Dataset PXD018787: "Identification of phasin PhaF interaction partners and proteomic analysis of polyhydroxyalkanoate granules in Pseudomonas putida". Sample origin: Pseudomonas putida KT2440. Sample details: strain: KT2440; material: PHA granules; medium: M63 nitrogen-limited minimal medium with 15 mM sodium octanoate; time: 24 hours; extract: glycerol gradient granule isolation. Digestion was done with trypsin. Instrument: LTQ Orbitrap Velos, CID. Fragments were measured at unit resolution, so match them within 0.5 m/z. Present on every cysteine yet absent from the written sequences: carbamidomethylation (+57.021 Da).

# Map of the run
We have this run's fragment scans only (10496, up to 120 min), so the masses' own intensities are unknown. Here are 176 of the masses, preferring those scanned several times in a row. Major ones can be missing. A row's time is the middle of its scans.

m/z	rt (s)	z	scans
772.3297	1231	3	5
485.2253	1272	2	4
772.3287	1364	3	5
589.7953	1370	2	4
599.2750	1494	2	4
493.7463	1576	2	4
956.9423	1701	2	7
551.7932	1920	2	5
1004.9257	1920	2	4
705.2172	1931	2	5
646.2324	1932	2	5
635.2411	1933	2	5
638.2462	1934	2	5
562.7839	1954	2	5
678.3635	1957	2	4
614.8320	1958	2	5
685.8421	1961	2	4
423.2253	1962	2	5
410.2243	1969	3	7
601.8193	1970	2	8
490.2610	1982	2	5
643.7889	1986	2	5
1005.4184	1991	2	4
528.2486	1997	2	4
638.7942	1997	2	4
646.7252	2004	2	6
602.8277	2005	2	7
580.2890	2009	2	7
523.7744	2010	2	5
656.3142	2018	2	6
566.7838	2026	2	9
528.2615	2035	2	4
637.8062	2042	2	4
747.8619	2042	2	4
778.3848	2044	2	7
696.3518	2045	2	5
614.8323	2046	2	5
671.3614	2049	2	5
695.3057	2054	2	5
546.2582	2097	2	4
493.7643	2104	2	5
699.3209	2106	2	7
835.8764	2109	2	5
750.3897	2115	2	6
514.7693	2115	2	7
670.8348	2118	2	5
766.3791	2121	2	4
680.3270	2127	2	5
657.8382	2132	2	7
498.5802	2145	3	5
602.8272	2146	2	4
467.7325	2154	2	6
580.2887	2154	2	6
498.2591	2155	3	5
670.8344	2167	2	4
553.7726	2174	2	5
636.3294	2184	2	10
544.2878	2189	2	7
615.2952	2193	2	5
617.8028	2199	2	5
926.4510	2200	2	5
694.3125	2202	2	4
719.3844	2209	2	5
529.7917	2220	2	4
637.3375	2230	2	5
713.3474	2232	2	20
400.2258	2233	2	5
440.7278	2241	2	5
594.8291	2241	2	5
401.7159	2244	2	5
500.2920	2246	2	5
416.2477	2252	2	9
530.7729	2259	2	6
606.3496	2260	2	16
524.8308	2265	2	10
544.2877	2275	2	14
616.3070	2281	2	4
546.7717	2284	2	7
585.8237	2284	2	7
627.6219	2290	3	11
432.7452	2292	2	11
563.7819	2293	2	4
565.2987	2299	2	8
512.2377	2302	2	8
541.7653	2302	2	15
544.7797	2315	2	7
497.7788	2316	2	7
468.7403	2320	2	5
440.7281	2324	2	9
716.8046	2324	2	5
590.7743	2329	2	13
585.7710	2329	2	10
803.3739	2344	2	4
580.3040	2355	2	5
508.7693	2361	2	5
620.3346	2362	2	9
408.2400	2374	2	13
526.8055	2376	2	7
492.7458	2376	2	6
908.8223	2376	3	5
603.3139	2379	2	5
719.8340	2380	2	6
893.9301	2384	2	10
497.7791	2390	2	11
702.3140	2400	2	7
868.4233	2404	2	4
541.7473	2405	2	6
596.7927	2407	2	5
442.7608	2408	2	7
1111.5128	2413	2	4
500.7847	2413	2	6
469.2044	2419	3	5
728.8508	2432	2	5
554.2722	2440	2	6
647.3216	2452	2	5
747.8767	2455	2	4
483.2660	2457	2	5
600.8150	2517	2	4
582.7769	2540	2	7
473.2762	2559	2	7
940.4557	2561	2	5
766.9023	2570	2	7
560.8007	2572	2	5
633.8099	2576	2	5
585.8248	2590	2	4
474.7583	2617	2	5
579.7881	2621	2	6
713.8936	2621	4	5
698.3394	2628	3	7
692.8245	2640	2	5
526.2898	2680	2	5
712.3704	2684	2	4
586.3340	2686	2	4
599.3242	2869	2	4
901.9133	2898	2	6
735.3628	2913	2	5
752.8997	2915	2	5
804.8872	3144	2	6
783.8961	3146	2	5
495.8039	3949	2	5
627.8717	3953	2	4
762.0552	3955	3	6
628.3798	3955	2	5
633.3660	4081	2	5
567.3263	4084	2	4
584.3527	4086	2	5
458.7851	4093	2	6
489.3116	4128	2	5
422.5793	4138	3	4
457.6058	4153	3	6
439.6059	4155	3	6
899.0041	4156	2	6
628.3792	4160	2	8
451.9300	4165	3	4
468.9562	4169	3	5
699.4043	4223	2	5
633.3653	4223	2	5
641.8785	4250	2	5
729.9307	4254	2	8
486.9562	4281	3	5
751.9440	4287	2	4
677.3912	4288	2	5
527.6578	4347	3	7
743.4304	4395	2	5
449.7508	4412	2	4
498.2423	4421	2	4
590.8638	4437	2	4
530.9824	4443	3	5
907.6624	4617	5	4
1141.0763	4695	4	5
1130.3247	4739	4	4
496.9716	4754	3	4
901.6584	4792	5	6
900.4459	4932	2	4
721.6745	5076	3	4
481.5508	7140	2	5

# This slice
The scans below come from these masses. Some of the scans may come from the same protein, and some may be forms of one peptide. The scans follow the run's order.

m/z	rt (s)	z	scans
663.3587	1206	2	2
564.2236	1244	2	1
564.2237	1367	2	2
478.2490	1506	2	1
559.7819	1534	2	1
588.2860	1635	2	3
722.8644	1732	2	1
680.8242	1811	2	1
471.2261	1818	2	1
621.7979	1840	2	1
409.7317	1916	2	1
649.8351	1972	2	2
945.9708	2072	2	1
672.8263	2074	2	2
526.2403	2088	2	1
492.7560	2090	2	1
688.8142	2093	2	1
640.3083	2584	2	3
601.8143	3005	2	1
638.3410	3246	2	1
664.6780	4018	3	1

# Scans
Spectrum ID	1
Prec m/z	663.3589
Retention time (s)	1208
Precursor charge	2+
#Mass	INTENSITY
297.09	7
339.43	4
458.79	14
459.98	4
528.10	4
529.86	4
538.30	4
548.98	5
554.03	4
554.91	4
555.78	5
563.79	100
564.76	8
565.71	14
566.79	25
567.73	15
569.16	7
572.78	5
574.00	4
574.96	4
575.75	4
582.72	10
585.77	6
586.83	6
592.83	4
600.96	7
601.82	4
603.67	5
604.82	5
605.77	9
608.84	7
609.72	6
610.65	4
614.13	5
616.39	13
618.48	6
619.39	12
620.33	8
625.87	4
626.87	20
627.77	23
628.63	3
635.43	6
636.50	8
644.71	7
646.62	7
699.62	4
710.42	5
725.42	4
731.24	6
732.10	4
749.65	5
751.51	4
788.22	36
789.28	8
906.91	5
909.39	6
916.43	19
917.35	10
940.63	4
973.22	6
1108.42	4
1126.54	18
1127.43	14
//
Proposed sequence: AQPIKGDAAAGQAK (high, 99%)
From: Cytochrome c4 (cc, Q88RK3)
Matched peaks:
mz,ion
297.09,b3
458.79,y10++
538.30,b5
563.79,y12++
616.39,y7
627.77,y13++
710.42,b7
731.24,y8
732.10,y8 isotope
788.22,y9
789.28,y9 isotope
916.43,y10
917.35,y10 isotope
1126.54,y12
1127.43,y12 isotope

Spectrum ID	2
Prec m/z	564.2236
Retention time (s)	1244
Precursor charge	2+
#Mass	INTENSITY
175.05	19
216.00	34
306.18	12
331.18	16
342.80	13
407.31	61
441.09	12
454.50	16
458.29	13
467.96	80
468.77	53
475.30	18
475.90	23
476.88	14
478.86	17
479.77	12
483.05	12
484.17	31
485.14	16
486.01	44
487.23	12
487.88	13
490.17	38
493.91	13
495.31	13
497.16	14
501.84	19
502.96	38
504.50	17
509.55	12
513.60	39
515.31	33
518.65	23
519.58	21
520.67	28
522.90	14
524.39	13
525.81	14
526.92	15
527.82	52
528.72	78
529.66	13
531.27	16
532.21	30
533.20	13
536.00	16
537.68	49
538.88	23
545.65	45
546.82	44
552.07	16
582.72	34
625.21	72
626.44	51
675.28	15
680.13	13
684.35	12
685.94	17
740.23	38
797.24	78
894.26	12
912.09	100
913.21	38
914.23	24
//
Proposed sequence: TNDGDAM[+15.9949]TMR (high, 98%)
From: Cytochrome c4 (cc, Q88RK3)
Matched peaks:
mz,ion
175.05,y1
216.00,b2
306.18,y2
331.18,b3
407.31,y3
502.96,b5
513.60,y9++
625.21,y5
740.23,y6
797.24,y7
894.26,y8-H2O
912.09,y8
913.21,y8 isotope

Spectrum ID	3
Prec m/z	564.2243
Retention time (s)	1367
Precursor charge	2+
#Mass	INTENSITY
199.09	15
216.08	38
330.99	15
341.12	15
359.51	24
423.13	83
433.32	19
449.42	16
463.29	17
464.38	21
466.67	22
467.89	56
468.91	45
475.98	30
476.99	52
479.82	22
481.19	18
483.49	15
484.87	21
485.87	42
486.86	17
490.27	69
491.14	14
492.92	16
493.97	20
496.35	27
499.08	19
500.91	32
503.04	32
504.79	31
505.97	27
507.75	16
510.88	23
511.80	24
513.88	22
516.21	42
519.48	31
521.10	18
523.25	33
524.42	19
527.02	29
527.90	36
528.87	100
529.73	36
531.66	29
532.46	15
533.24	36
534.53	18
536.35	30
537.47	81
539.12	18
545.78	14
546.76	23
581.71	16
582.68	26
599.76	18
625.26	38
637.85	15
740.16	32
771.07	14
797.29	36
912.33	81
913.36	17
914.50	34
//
The same precursor as scan 2, but 2 min later. A modification may sit on another residue here, which would move the fragments between the two sites. The peaks in common include that scan's b2, b3, b5, y5, y6, y7, y8 and y9++.
Proposed sequence: TNDGDAMTM[+15.9949]R (fairly high, 85%) / TNDGDAM[+15.9949]TMR (very low, 10%)
From: Cytochrome c4 (cc, Q88RK3)
Matched peaks, assuming the first:
mz,ion
199.09,b2-NH3
216.08,b2
330.99,b3
423.13,y3
503.04,b5
513.88,y9++
625.26,y5
740.16,y6
797.29,y7
912.33,y8
913.36,y8 isotope

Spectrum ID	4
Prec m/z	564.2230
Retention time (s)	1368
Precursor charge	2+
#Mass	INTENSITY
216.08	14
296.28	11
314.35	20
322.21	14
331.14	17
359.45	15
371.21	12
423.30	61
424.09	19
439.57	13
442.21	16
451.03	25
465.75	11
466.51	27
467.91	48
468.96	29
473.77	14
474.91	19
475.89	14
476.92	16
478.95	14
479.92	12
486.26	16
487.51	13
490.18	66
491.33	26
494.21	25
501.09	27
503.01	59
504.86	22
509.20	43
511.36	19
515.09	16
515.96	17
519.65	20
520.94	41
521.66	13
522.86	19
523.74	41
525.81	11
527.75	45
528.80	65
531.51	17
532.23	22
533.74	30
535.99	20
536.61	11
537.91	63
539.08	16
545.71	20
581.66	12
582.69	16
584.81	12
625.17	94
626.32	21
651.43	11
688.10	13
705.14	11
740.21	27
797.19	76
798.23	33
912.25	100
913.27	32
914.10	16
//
Same precursor as scan 2, but 2 min later. A modification may sit on another residue here, which would move the fragments between the two sites. Shared peaks include that scan's b2, b3, b5, y5, y6, y7 and y8.
Proposed sequence: TNDGDAMTM[+15.9949]R (high, 98%)
From: Cytochrome c4 (cc, Q88RK3)
Matched peaks:
mz,ion
216.08,b2
331.14,b3
423.30,y3
503.01,b5
625.17,y5
626.32,y5 isotope
688.10,b7-NH3
705.14,b7
740.21,y6
797.19,y7
798.23,y7 isotope
912.25,y8
913.27,y8 isotope

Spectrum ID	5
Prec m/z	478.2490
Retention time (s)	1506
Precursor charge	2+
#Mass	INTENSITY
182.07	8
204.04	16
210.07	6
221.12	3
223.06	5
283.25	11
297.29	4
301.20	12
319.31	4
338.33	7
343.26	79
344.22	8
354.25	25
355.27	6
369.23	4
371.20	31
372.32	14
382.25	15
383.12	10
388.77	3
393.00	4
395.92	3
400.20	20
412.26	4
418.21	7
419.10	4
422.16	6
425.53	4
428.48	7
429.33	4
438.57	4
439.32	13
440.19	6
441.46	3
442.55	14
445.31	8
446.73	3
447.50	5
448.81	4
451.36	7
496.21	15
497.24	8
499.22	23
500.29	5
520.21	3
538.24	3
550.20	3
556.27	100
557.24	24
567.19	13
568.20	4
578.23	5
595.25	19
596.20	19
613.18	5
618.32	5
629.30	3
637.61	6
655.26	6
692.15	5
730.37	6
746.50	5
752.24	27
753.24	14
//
Proposed sequence: EGNVGGVPAR (high, 99%)
From: Sarcosine oxidase subunit alpha (soxA, Q88R09)
Matched peaks:
mz,ion
283.25,b3-H2O
301.20,b3
343.26,y3
382.25,b4-H2O
400.20,b4
439.32,b5-H2O
442.55,y4
496.21,b6-H2O
499.22,y5
500.29,y5 isotope
556.27,y6
557.24,y6 isotope
595.25,b7-H2O
596.20,b7-NH3
613.18,b7

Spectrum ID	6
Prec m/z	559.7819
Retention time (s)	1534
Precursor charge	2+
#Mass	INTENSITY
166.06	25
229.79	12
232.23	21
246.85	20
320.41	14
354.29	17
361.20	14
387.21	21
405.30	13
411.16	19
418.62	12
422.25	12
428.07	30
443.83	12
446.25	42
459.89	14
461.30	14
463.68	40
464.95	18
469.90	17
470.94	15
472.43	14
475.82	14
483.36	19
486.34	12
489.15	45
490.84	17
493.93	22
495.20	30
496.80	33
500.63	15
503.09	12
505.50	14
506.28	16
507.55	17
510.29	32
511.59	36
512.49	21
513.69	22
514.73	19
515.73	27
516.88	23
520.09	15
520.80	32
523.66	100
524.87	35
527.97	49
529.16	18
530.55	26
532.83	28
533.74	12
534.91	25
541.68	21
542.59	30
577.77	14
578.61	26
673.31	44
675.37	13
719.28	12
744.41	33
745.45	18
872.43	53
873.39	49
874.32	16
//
Proposed sequence: VM[+15.9949]QALAQEGR (high, 99%)
From: Histidine lysine / arginine / ornithine ABC transporter-ATP binding subunit (hisP, Q88EI0)
Matched peaks:
mz,ion
232.23,y2
361.20,y3
428.07,b4-H2O
446.25,b4
489.15,y4
510.29,y9++
673.31,y6
744.41,y7
745.45,y7 isotope
872.43,y8

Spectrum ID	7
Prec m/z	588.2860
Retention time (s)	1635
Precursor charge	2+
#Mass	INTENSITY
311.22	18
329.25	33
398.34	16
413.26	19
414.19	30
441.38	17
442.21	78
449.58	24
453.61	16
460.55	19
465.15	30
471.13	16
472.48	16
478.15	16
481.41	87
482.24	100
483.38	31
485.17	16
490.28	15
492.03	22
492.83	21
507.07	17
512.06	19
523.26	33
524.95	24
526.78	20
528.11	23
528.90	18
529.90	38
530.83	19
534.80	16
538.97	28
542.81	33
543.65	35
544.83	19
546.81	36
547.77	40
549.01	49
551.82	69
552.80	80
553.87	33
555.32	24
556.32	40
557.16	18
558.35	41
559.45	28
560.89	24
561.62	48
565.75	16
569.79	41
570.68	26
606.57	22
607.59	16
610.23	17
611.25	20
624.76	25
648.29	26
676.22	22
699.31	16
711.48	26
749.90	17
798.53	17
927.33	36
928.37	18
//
Proposed sequence: TM[+15.9949]ESTQPPIR (fairly high, 90%)
From: Phenylalanine--tRNA ligase alpha subunit (pheS, Q88K23)
Matched peaks:
mz,ion
465.15,b4
482.24,y4
483.38,y4 isotope
610.23,y5
676.22,b6-H2O
711.48,y6
798.53,y7
927.33,y8
928.37,y8 isotope

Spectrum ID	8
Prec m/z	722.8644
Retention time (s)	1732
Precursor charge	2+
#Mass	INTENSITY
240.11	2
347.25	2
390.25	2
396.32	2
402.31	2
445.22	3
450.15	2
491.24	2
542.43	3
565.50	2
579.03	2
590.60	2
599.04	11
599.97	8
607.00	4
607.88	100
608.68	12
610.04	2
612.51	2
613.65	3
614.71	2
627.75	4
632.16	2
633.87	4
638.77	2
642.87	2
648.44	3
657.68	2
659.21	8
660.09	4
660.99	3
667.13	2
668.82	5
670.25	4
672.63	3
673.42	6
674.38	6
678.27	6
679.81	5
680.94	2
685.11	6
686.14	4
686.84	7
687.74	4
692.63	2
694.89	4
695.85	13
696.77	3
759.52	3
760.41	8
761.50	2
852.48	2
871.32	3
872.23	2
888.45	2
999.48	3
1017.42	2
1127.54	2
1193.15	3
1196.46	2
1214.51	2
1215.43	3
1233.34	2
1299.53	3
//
Proposed sequence: TEPTQQSPTQLSK (high, 99%)
From: Flagellar motor rotation protein (motB, Q88DC3)
Matched peaks:
mz,ion
347.25,y3
599.04,y11-H2O++
607.88,y11++
673.42,y6
760.41,y7
761.50,y7 isotope
888.45,y8
999.48,y9-NH3
1214.51,y11

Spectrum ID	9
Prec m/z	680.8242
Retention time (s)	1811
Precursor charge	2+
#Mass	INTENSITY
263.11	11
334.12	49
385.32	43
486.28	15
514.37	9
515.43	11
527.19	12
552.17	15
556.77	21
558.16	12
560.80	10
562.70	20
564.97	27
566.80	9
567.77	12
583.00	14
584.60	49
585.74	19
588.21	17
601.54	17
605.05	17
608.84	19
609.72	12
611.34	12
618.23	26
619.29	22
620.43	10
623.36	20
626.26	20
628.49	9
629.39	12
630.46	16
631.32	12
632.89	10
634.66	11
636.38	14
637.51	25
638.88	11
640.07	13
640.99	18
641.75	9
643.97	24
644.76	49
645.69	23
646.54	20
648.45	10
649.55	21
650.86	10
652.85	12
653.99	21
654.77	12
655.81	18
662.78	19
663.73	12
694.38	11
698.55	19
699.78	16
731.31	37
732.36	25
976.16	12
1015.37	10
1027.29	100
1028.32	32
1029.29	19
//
Proposed sequence: M[+15.9949]DAPAQSSATPLR (high, 98%)
From: Benzoate transport protein (benE-I, Q88LA0)
Matched peaks:
mz,ion
263.11,b2
334.12,b3
385.32,y3
486.28,y4
514.37,y10++
731.31,y7
1027.29,y10
1028.32,y10 isotope

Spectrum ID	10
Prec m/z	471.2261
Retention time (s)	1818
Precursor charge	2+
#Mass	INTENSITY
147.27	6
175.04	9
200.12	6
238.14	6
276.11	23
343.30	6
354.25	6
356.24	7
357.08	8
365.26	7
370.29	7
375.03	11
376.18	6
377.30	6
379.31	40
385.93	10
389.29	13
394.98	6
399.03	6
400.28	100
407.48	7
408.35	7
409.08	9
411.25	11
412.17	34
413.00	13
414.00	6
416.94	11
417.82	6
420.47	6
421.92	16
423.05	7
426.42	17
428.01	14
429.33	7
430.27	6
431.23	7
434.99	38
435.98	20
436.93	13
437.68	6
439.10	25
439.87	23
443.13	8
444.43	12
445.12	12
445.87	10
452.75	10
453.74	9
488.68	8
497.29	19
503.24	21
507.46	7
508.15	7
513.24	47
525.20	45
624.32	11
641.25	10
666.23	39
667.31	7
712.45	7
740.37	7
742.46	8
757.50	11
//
Proposed sequence: M[+15.9949]QYNLTR (fairly high, 90%)
From: NADH-quinone oxidoreductase subunit B (nuoB, Q88FH6)
Matched peaks:
mz,ion
175.04,y1
276.11,y2 or b2
389.29,y3
411.25,a3
439.10,b3
503.24,y4
666.23,y5 or b5

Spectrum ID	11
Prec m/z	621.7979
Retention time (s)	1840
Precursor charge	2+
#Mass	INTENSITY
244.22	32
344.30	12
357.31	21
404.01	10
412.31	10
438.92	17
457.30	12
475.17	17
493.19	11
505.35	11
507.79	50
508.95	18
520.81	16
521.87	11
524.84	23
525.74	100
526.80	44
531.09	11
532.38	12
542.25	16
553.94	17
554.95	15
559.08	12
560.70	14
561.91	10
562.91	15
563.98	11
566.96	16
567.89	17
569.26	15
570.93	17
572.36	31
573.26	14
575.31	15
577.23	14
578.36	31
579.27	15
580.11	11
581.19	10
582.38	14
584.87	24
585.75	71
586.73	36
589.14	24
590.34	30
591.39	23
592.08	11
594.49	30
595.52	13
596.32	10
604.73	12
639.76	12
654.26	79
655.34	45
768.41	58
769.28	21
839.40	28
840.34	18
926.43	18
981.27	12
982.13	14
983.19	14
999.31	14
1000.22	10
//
Proposed sequence: SDNSANPEALPK (high, 99%)
From: Cation-transporting P-type ATPase (PP_4261, Q88F38)
Matched peaks:
mz,ion
244.22,y2
357.31,y3
404.01,b4
475.17,b5
520.81,y10++
578.36,y11++
589.14,b6
654.26,y6
768.41,y7
769.28,y7 isotope
839.40,y8
840.34,y8 isotope
926.43,y9
999.31,b10
1000.22,b10 isotope

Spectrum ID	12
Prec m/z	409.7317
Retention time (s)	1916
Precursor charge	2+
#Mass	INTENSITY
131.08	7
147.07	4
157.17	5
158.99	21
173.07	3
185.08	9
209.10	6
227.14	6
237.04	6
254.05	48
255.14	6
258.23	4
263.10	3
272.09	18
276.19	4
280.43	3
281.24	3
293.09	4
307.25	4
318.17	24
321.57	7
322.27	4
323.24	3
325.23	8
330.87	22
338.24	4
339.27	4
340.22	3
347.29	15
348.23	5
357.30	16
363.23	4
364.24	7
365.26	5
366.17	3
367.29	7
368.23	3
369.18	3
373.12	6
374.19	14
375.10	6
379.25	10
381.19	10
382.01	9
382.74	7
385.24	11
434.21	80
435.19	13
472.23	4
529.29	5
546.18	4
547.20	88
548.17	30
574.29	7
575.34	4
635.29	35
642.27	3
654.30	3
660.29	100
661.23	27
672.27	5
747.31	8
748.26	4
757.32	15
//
Proposed sequence: ASLLSAEK (high, 99%)
From: VacJ lipoprotein (vacJ, Q88KX6)
Matched peaks:
mz,ion
131.08,a2
147.07,y1
158.99,b2
254.05,b3-H2O
272.09,b3
276.19,y2
330.87,y6++
347.29,y3
374.19,y7++
385.24,b4
434.21,y4
435.19,y4 isotope
472.23,b5
529.29,y5-H2O
547.20,y5
548.17,y5 isotope
642.27,y6-H2O
654.30,b7-H2O
660.29,y6
661.23,y6 isotope
672.27,b7
747.31,y7
748.26,y7 isotope

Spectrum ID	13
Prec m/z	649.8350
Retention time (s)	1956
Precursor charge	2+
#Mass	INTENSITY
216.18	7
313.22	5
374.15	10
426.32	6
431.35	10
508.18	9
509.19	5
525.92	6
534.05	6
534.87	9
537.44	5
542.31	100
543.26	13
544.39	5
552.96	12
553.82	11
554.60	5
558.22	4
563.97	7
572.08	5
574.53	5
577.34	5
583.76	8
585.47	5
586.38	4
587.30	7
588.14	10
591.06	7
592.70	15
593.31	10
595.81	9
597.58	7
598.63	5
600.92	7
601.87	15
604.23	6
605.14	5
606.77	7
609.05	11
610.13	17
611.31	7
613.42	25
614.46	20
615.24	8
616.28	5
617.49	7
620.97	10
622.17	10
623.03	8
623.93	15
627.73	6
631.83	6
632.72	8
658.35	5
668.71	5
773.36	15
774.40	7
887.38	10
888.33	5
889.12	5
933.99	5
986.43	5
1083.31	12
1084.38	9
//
Proposed sequence: NTPVNN[+0.9840]GGIGQVK (high, 99%)
From: Thioredoxin peroxidase (tsaA, Q88NW9)
Matched peaks:
mz,ion
216.18,b2
313.22,b3
374.15,y3
431.35,y4
508.18,b5-H2O
542.31,y11++
592.70,y12++
658.35,y7
773.36,y8
774.40,y8 isotope
887.38,y9
888.33,y9 isotope
986.43,y10

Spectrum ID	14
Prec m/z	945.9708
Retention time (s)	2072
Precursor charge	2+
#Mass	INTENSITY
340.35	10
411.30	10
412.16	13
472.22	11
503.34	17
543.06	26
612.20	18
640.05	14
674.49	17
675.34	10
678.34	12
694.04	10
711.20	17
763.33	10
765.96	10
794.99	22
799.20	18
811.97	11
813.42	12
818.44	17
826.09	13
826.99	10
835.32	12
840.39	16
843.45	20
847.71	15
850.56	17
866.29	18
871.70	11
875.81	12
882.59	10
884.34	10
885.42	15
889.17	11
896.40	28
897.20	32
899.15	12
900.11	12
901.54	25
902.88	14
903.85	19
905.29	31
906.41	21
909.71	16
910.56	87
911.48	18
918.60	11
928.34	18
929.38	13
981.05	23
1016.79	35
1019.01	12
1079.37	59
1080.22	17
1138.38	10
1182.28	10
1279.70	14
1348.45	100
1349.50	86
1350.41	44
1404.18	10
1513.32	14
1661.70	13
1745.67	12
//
Proposed sequence: AAEEAAPATPAPTTPAEPAK (fairly high, 90%)
From: Lipoprotein (PP_5661, A0A140FWL3)
Matched peaks:
mz,ion
472.22,b5
543.06,b6
612.20,y6
640.05,b7
711.20,b8
910.56,y19++
1079.37,y11
1080.22,y11 isotope
1348.45,y14
1349.50,y14 isotope

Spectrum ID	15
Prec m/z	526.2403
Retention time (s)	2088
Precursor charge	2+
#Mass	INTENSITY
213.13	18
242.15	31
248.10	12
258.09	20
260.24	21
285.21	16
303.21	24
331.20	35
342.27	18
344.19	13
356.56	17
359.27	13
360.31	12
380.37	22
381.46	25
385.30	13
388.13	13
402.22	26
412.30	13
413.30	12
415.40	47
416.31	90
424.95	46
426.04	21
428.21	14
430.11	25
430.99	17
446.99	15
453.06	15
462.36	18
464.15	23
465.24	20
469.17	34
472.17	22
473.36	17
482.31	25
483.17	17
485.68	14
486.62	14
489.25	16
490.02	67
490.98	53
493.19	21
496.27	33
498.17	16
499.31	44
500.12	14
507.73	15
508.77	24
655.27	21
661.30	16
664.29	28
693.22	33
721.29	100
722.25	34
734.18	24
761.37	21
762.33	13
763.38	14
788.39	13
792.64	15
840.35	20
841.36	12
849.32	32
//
Proposed sequence: DSGAGFDVQR (high, 99%)
From: Sensor histidine kinase/response regulator (PP_4363, Q88EU0)
Matched peaks:
mz,ion
303.21,y2
331.20,b4
388.13,b5
402.22,y3
469.17,y9++
664.29,y5
721.29,y6
722.25,y6 isotope
849.32,y8

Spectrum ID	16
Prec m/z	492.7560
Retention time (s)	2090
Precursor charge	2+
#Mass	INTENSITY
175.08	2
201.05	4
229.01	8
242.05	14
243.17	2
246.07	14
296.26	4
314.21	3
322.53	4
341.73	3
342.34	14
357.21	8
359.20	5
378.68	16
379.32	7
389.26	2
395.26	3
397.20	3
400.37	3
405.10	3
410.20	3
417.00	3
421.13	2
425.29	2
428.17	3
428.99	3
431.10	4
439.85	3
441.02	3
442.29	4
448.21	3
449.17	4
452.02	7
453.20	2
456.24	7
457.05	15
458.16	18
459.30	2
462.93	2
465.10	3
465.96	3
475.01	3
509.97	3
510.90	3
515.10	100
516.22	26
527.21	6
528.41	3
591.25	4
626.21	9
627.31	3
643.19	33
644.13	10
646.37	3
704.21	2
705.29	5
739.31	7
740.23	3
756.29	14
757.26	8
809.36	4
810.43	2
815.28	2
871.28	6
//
Proposed sequence: IDIQGPDAR (high, 99%)
From: Sarcosine oxidase subunit alpha (soxA, Q88R09)
Matched peaks:
mz,ion
175.08,y1
201.05,a2
246.07,y2
314.21,a3
378.68,y7++
458.16,y4
459.30,y4 isotope
515.10,y5
516.22,y5 isotope
527.21,b5
528.41,b5 isotope
626.21,y6-NH3
627.31,y6-NH3 isotope
643.19,y6
644.13,y6 isotope
756.29,y7
757.26,y7 isotope
871.28,y8

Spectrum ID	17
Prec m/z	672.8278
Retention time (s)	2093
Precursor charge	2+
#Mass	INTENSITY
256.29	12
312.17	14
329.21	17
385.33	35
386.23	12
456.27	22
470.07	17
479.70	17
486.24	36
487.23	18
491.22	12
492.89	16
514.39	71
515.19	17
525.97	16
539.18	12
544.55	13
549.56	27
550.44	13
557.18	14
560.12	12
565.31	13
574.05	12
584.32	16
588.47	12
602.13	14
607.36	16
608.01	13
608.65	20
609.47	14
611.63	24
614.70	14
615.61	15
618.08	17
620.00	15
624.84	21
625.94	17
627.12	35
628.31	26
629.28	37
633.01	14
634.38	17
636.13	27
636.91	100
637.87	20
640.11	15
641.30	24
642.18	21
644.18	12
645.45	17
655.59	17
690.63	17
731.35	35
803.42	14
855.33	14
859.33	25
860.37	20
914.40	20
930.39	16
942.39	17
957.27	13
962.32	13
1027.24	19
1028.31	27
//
Compared with scan 9, the neutral mass is about 15.99 Da lighter. The peaks in common include that scan's y3, y7 and y10++.
Proposed sequence: MDAPAQSSATPLR (high, 99%)
From: Benzoate transport protein (benE-I, Q88LA0)
Matched peaks:
mz,ion
385.33,y3
386.23,y3 isotope
486.24,y4 or b5
514.39,y10++
557.18,y5
607.36,y12++
644.18,y6
731.35,y7
859.33,b9 or y8
930.39,y9
942.39,b10-H2O

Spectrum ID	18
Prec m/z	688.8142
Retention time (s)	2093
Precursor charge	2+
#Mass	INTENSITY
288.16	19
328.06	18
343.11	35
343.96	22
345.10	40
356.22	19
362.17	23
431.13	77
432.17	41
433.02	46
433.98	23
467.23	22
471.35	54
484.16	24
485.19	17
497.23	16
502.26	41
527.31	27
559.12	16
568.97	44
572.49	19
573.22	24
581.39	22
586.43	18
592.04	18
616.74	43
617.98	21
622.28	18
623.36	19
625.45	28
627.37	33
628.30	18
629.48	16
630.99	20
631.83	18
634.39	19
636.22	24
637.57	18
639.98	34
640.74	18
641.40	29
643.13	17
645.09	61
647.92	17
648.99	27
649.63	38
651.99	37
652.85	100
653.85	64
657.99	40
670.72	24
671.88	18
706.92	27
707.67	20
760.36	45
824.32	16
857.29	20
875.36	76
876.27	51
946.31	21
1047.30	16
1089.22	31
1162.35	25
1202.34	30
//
Proposed sequence: DVDTADSGEQALR (high, 99%)
From: Response regulator/TPR domain protein (PP_0768, Q88PT0)
Matched peaks:
mz,ion
288.16,y2
431.13,b4
484.16,b5-H2O
502.26,b5
760.36,y7
857.29,y8-H2O
875.36,y8
876.27,y8 isotope
946.31,y9
1047.30,y10
1089.22,b11
1162.35,y11
1202.34,b12

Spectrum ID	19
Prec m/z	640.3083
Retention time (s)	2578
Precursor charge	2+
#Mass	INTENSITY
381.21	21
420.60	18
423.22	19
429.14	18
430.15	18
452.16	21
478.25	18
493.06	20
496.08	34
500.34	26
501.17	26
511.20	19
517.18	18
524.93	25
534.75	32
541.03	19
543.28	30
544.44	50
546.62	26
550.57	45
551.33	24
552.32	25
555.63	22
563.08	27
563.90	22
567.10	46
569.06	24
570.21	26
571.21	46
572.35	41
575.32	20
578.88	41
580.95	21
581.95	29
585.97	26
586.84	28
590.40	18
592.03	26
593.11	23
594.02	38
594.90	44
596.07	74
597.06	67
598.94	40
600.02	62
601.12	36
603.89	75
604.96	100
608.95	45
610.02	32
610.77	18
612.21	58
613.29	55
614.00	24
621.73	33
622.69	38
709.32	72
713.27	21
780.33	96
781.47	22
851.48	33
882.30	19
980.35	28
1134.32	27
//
Proposed sequence: ADIEAAAADAYAK (high, 99%)
From: ATP-dependent lipid A-core flippase (msbA, Q88D92)
Matched peaks:
mz,ion
381.21,y3
429.14,b4
452.16,y4
567.10,y5
571.21,b6
604.96,y12++
709.32,y7
713.27,b8
780.33,y8
781.47,y8 isotope
851.48,y9
980.35,y10

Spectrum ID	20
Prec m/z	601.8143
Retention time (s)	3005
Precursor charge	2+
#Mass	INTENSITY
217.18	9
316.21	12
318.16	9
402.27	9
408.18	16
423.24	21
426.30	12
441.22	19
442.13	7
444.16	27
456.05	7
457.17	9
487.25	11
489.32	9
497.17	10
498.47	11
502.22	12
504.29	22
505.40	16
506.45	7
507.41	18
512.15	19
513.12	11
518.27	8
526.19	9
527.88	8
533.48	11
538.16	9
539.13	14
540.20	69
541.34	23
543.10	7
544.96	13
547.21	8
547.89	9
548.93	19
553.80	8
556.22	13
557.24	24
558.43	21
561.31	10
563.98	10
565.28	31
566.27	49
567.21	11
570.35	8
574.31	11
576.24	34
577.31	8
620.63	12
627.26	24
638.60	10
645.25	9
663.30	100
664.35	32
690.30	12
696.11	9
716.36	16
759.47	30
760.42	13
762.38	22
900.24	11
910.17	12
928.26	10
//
Proposed sequence: [-17.0265]-QLSEVSSTIQK (high, 99%)
From: ATP-dependent lipid A-core flippase (msbA, Q88D92)
Matched peaks:
mz,ion
441.22,b4
442.13,b4 isotope
489.32,y4
540.20,b5
541.34,b5 isotope
576.24,y5
577.31,y5 isotope
627.26,b6
663.30,y6
664.35,y6 isotope
762.38,y7

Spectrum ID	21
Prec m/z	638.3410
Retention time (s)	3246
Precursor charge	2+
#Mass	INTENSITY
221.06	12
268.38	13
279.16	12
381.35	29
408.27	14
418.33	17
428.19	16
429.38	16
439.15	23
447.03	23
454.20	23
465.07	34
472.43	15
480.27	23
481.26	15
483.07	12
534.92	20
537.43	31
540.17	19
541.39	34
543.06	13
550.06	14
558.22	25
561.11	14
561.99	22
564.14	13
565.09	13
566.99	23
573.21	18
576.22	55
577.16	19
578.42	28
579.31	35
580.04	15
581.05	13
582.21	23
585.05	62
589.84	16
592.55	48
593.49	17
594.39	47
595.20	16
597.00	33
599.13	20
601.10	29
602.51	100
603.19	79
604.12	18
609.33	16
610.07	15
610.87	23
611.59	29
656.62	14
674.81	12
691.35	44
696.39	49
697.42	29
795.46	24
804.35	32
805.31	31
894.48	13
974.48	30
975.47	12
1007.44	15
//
Proposed sequence: DSVGLLDASTLGK (medium, 80%)
From: Sarcosine oxidase subunit alpha (soxA, Q88R09), if the peptide is right
Matched peaks:
mz,ion
418.33,y4
454.20,b5-H2O
537.43,y11++
558.22,y6-H2O
576.22,y6
577.16,y6 isotope
691.35,y7
804.35,y8
974.48,y10
975.47,y10 isotope

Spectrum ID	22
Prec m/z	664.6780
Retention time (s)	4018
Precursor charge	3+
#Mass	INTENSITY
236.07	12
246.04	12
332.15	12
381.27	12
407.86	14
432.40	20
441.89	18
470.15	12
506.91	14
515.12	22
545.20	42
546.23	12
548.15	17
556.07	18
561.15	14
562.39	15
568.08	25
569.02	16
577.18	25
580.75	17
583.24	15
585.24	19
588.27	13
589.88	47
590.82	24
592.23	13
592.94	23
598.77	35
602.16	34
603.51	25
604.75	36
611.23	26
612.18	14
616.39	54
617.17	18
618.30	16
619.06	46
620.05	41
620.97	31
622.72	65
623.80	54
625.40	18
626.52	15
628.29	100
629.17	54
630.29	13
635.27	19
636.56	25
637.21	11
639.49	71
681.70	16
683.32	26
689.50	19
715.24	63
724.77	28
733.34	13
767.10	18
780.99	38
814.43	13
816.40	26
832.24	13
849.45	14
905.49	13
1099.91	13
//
Proposed sequence: AALDWHDAGLQVVAIADAR (fairly high, 90%)
From: Sarcosine oxidase subunit alpha (soxA, Q88R09)
Matched peaks:
mz,ion
246.04,y2
407.86,y8++
545.20,y5
546.23,y5 isotope
589.88,b11++
592.23,y12++
616.39,y6
639.49,b12++
715.24,y7
724.77,b14++
780.99,b15++
814.43,y8
816.40,b16++

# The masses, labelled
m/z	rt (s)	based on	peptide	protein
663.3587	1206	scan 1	AQPIKGDAAAGQAK	Cytochrome c4 (Q88RK3)
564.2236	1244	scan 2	TNDGDAM[+15.9949]TMR	Cytochrome c4 (Q88RK3)
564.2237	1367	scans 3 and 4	TNDGDAMTM[+15.9949]R	Cytochrome c4 (Q88RK3)
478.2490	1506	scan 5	EGNVGGVPAR	soxA
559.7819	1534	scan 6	VM[+15.9949]QALAQEGR	hisP
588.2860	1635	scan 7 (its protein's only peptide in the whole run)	TM[+15.9949]ESTQPPIR	pheS (rests on one peptide)
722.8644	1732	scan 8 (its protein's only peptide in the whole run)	TEPTQQSPTQLSK	motB (rests on one peptide)
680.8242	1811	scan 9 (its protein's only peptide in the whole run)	M[+15.9949]DAPAQSSATPLR	benE-I (rests on one peptide)
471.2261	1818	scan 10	M[+15.9949]QYNLTR	nuoB
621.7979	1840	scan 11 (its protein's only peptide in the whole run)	SDNSANPEALPK	Cation-transporting P-type ATPase (Q88F38) (rests on one peptide)
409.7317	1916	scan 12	ASLLSAEK	vacJ
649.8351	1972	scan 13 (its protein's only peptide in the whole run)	NTPVNN[+0.9840]GGIGQVK	tsaA (rests on one peptide)
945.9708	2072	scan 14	AAEEAAPATPAPTTPAEPAK	Lipoprotein (A0A140FWL3)
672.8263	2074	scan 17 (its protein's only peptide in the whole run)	MDAPAQSSATPLR	benE-I (rests on one peptide)
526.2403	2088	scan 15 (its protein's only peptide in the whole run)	DSGAGFDVQR	Sensor histidine kinase/response regulator (Q88EU0) (rests on one peptide)
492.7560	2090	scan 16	IDIQGPDAR	soxA
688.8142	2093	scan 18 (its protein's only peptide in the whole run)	DVDTADSGEQALR	Response regulator/TPR domain protein (Q88PT0) (rests on one peptide)
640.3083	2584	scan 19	ADIEAAAADAYAK	msbA
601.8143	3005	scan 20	[-17.0265]-QLSEVSSTIQK	msbA
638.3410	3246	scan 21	DSVGLLDASTLGK (uncertain)	soxA, if the peptide is right
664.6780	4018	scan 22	AALDWHDAGLQVVAIADAR	soxA

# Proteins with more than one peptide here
- Scans 1, 2, 3 and 4: 2 peptides of Cytochrome c4 (cc, Q88RK3). These scans cover residues 21-34 and 174-183 of its 205 residues.
- Scans 5, 16 and 22: 3 peptides of Sarcosine oxidase subunit alpha (soxA, Q88R09). These scans cover residues 340-358, 675-683 and 800-809 of its 1004 residues. Scan 21 may belong here too.
- Scans 19 and 20: 2 peptides of ATP-dependent lipid A-core flippase (msbA, Q88D92). These scans cover residues 313-323 and 461-473 of its 602 residues.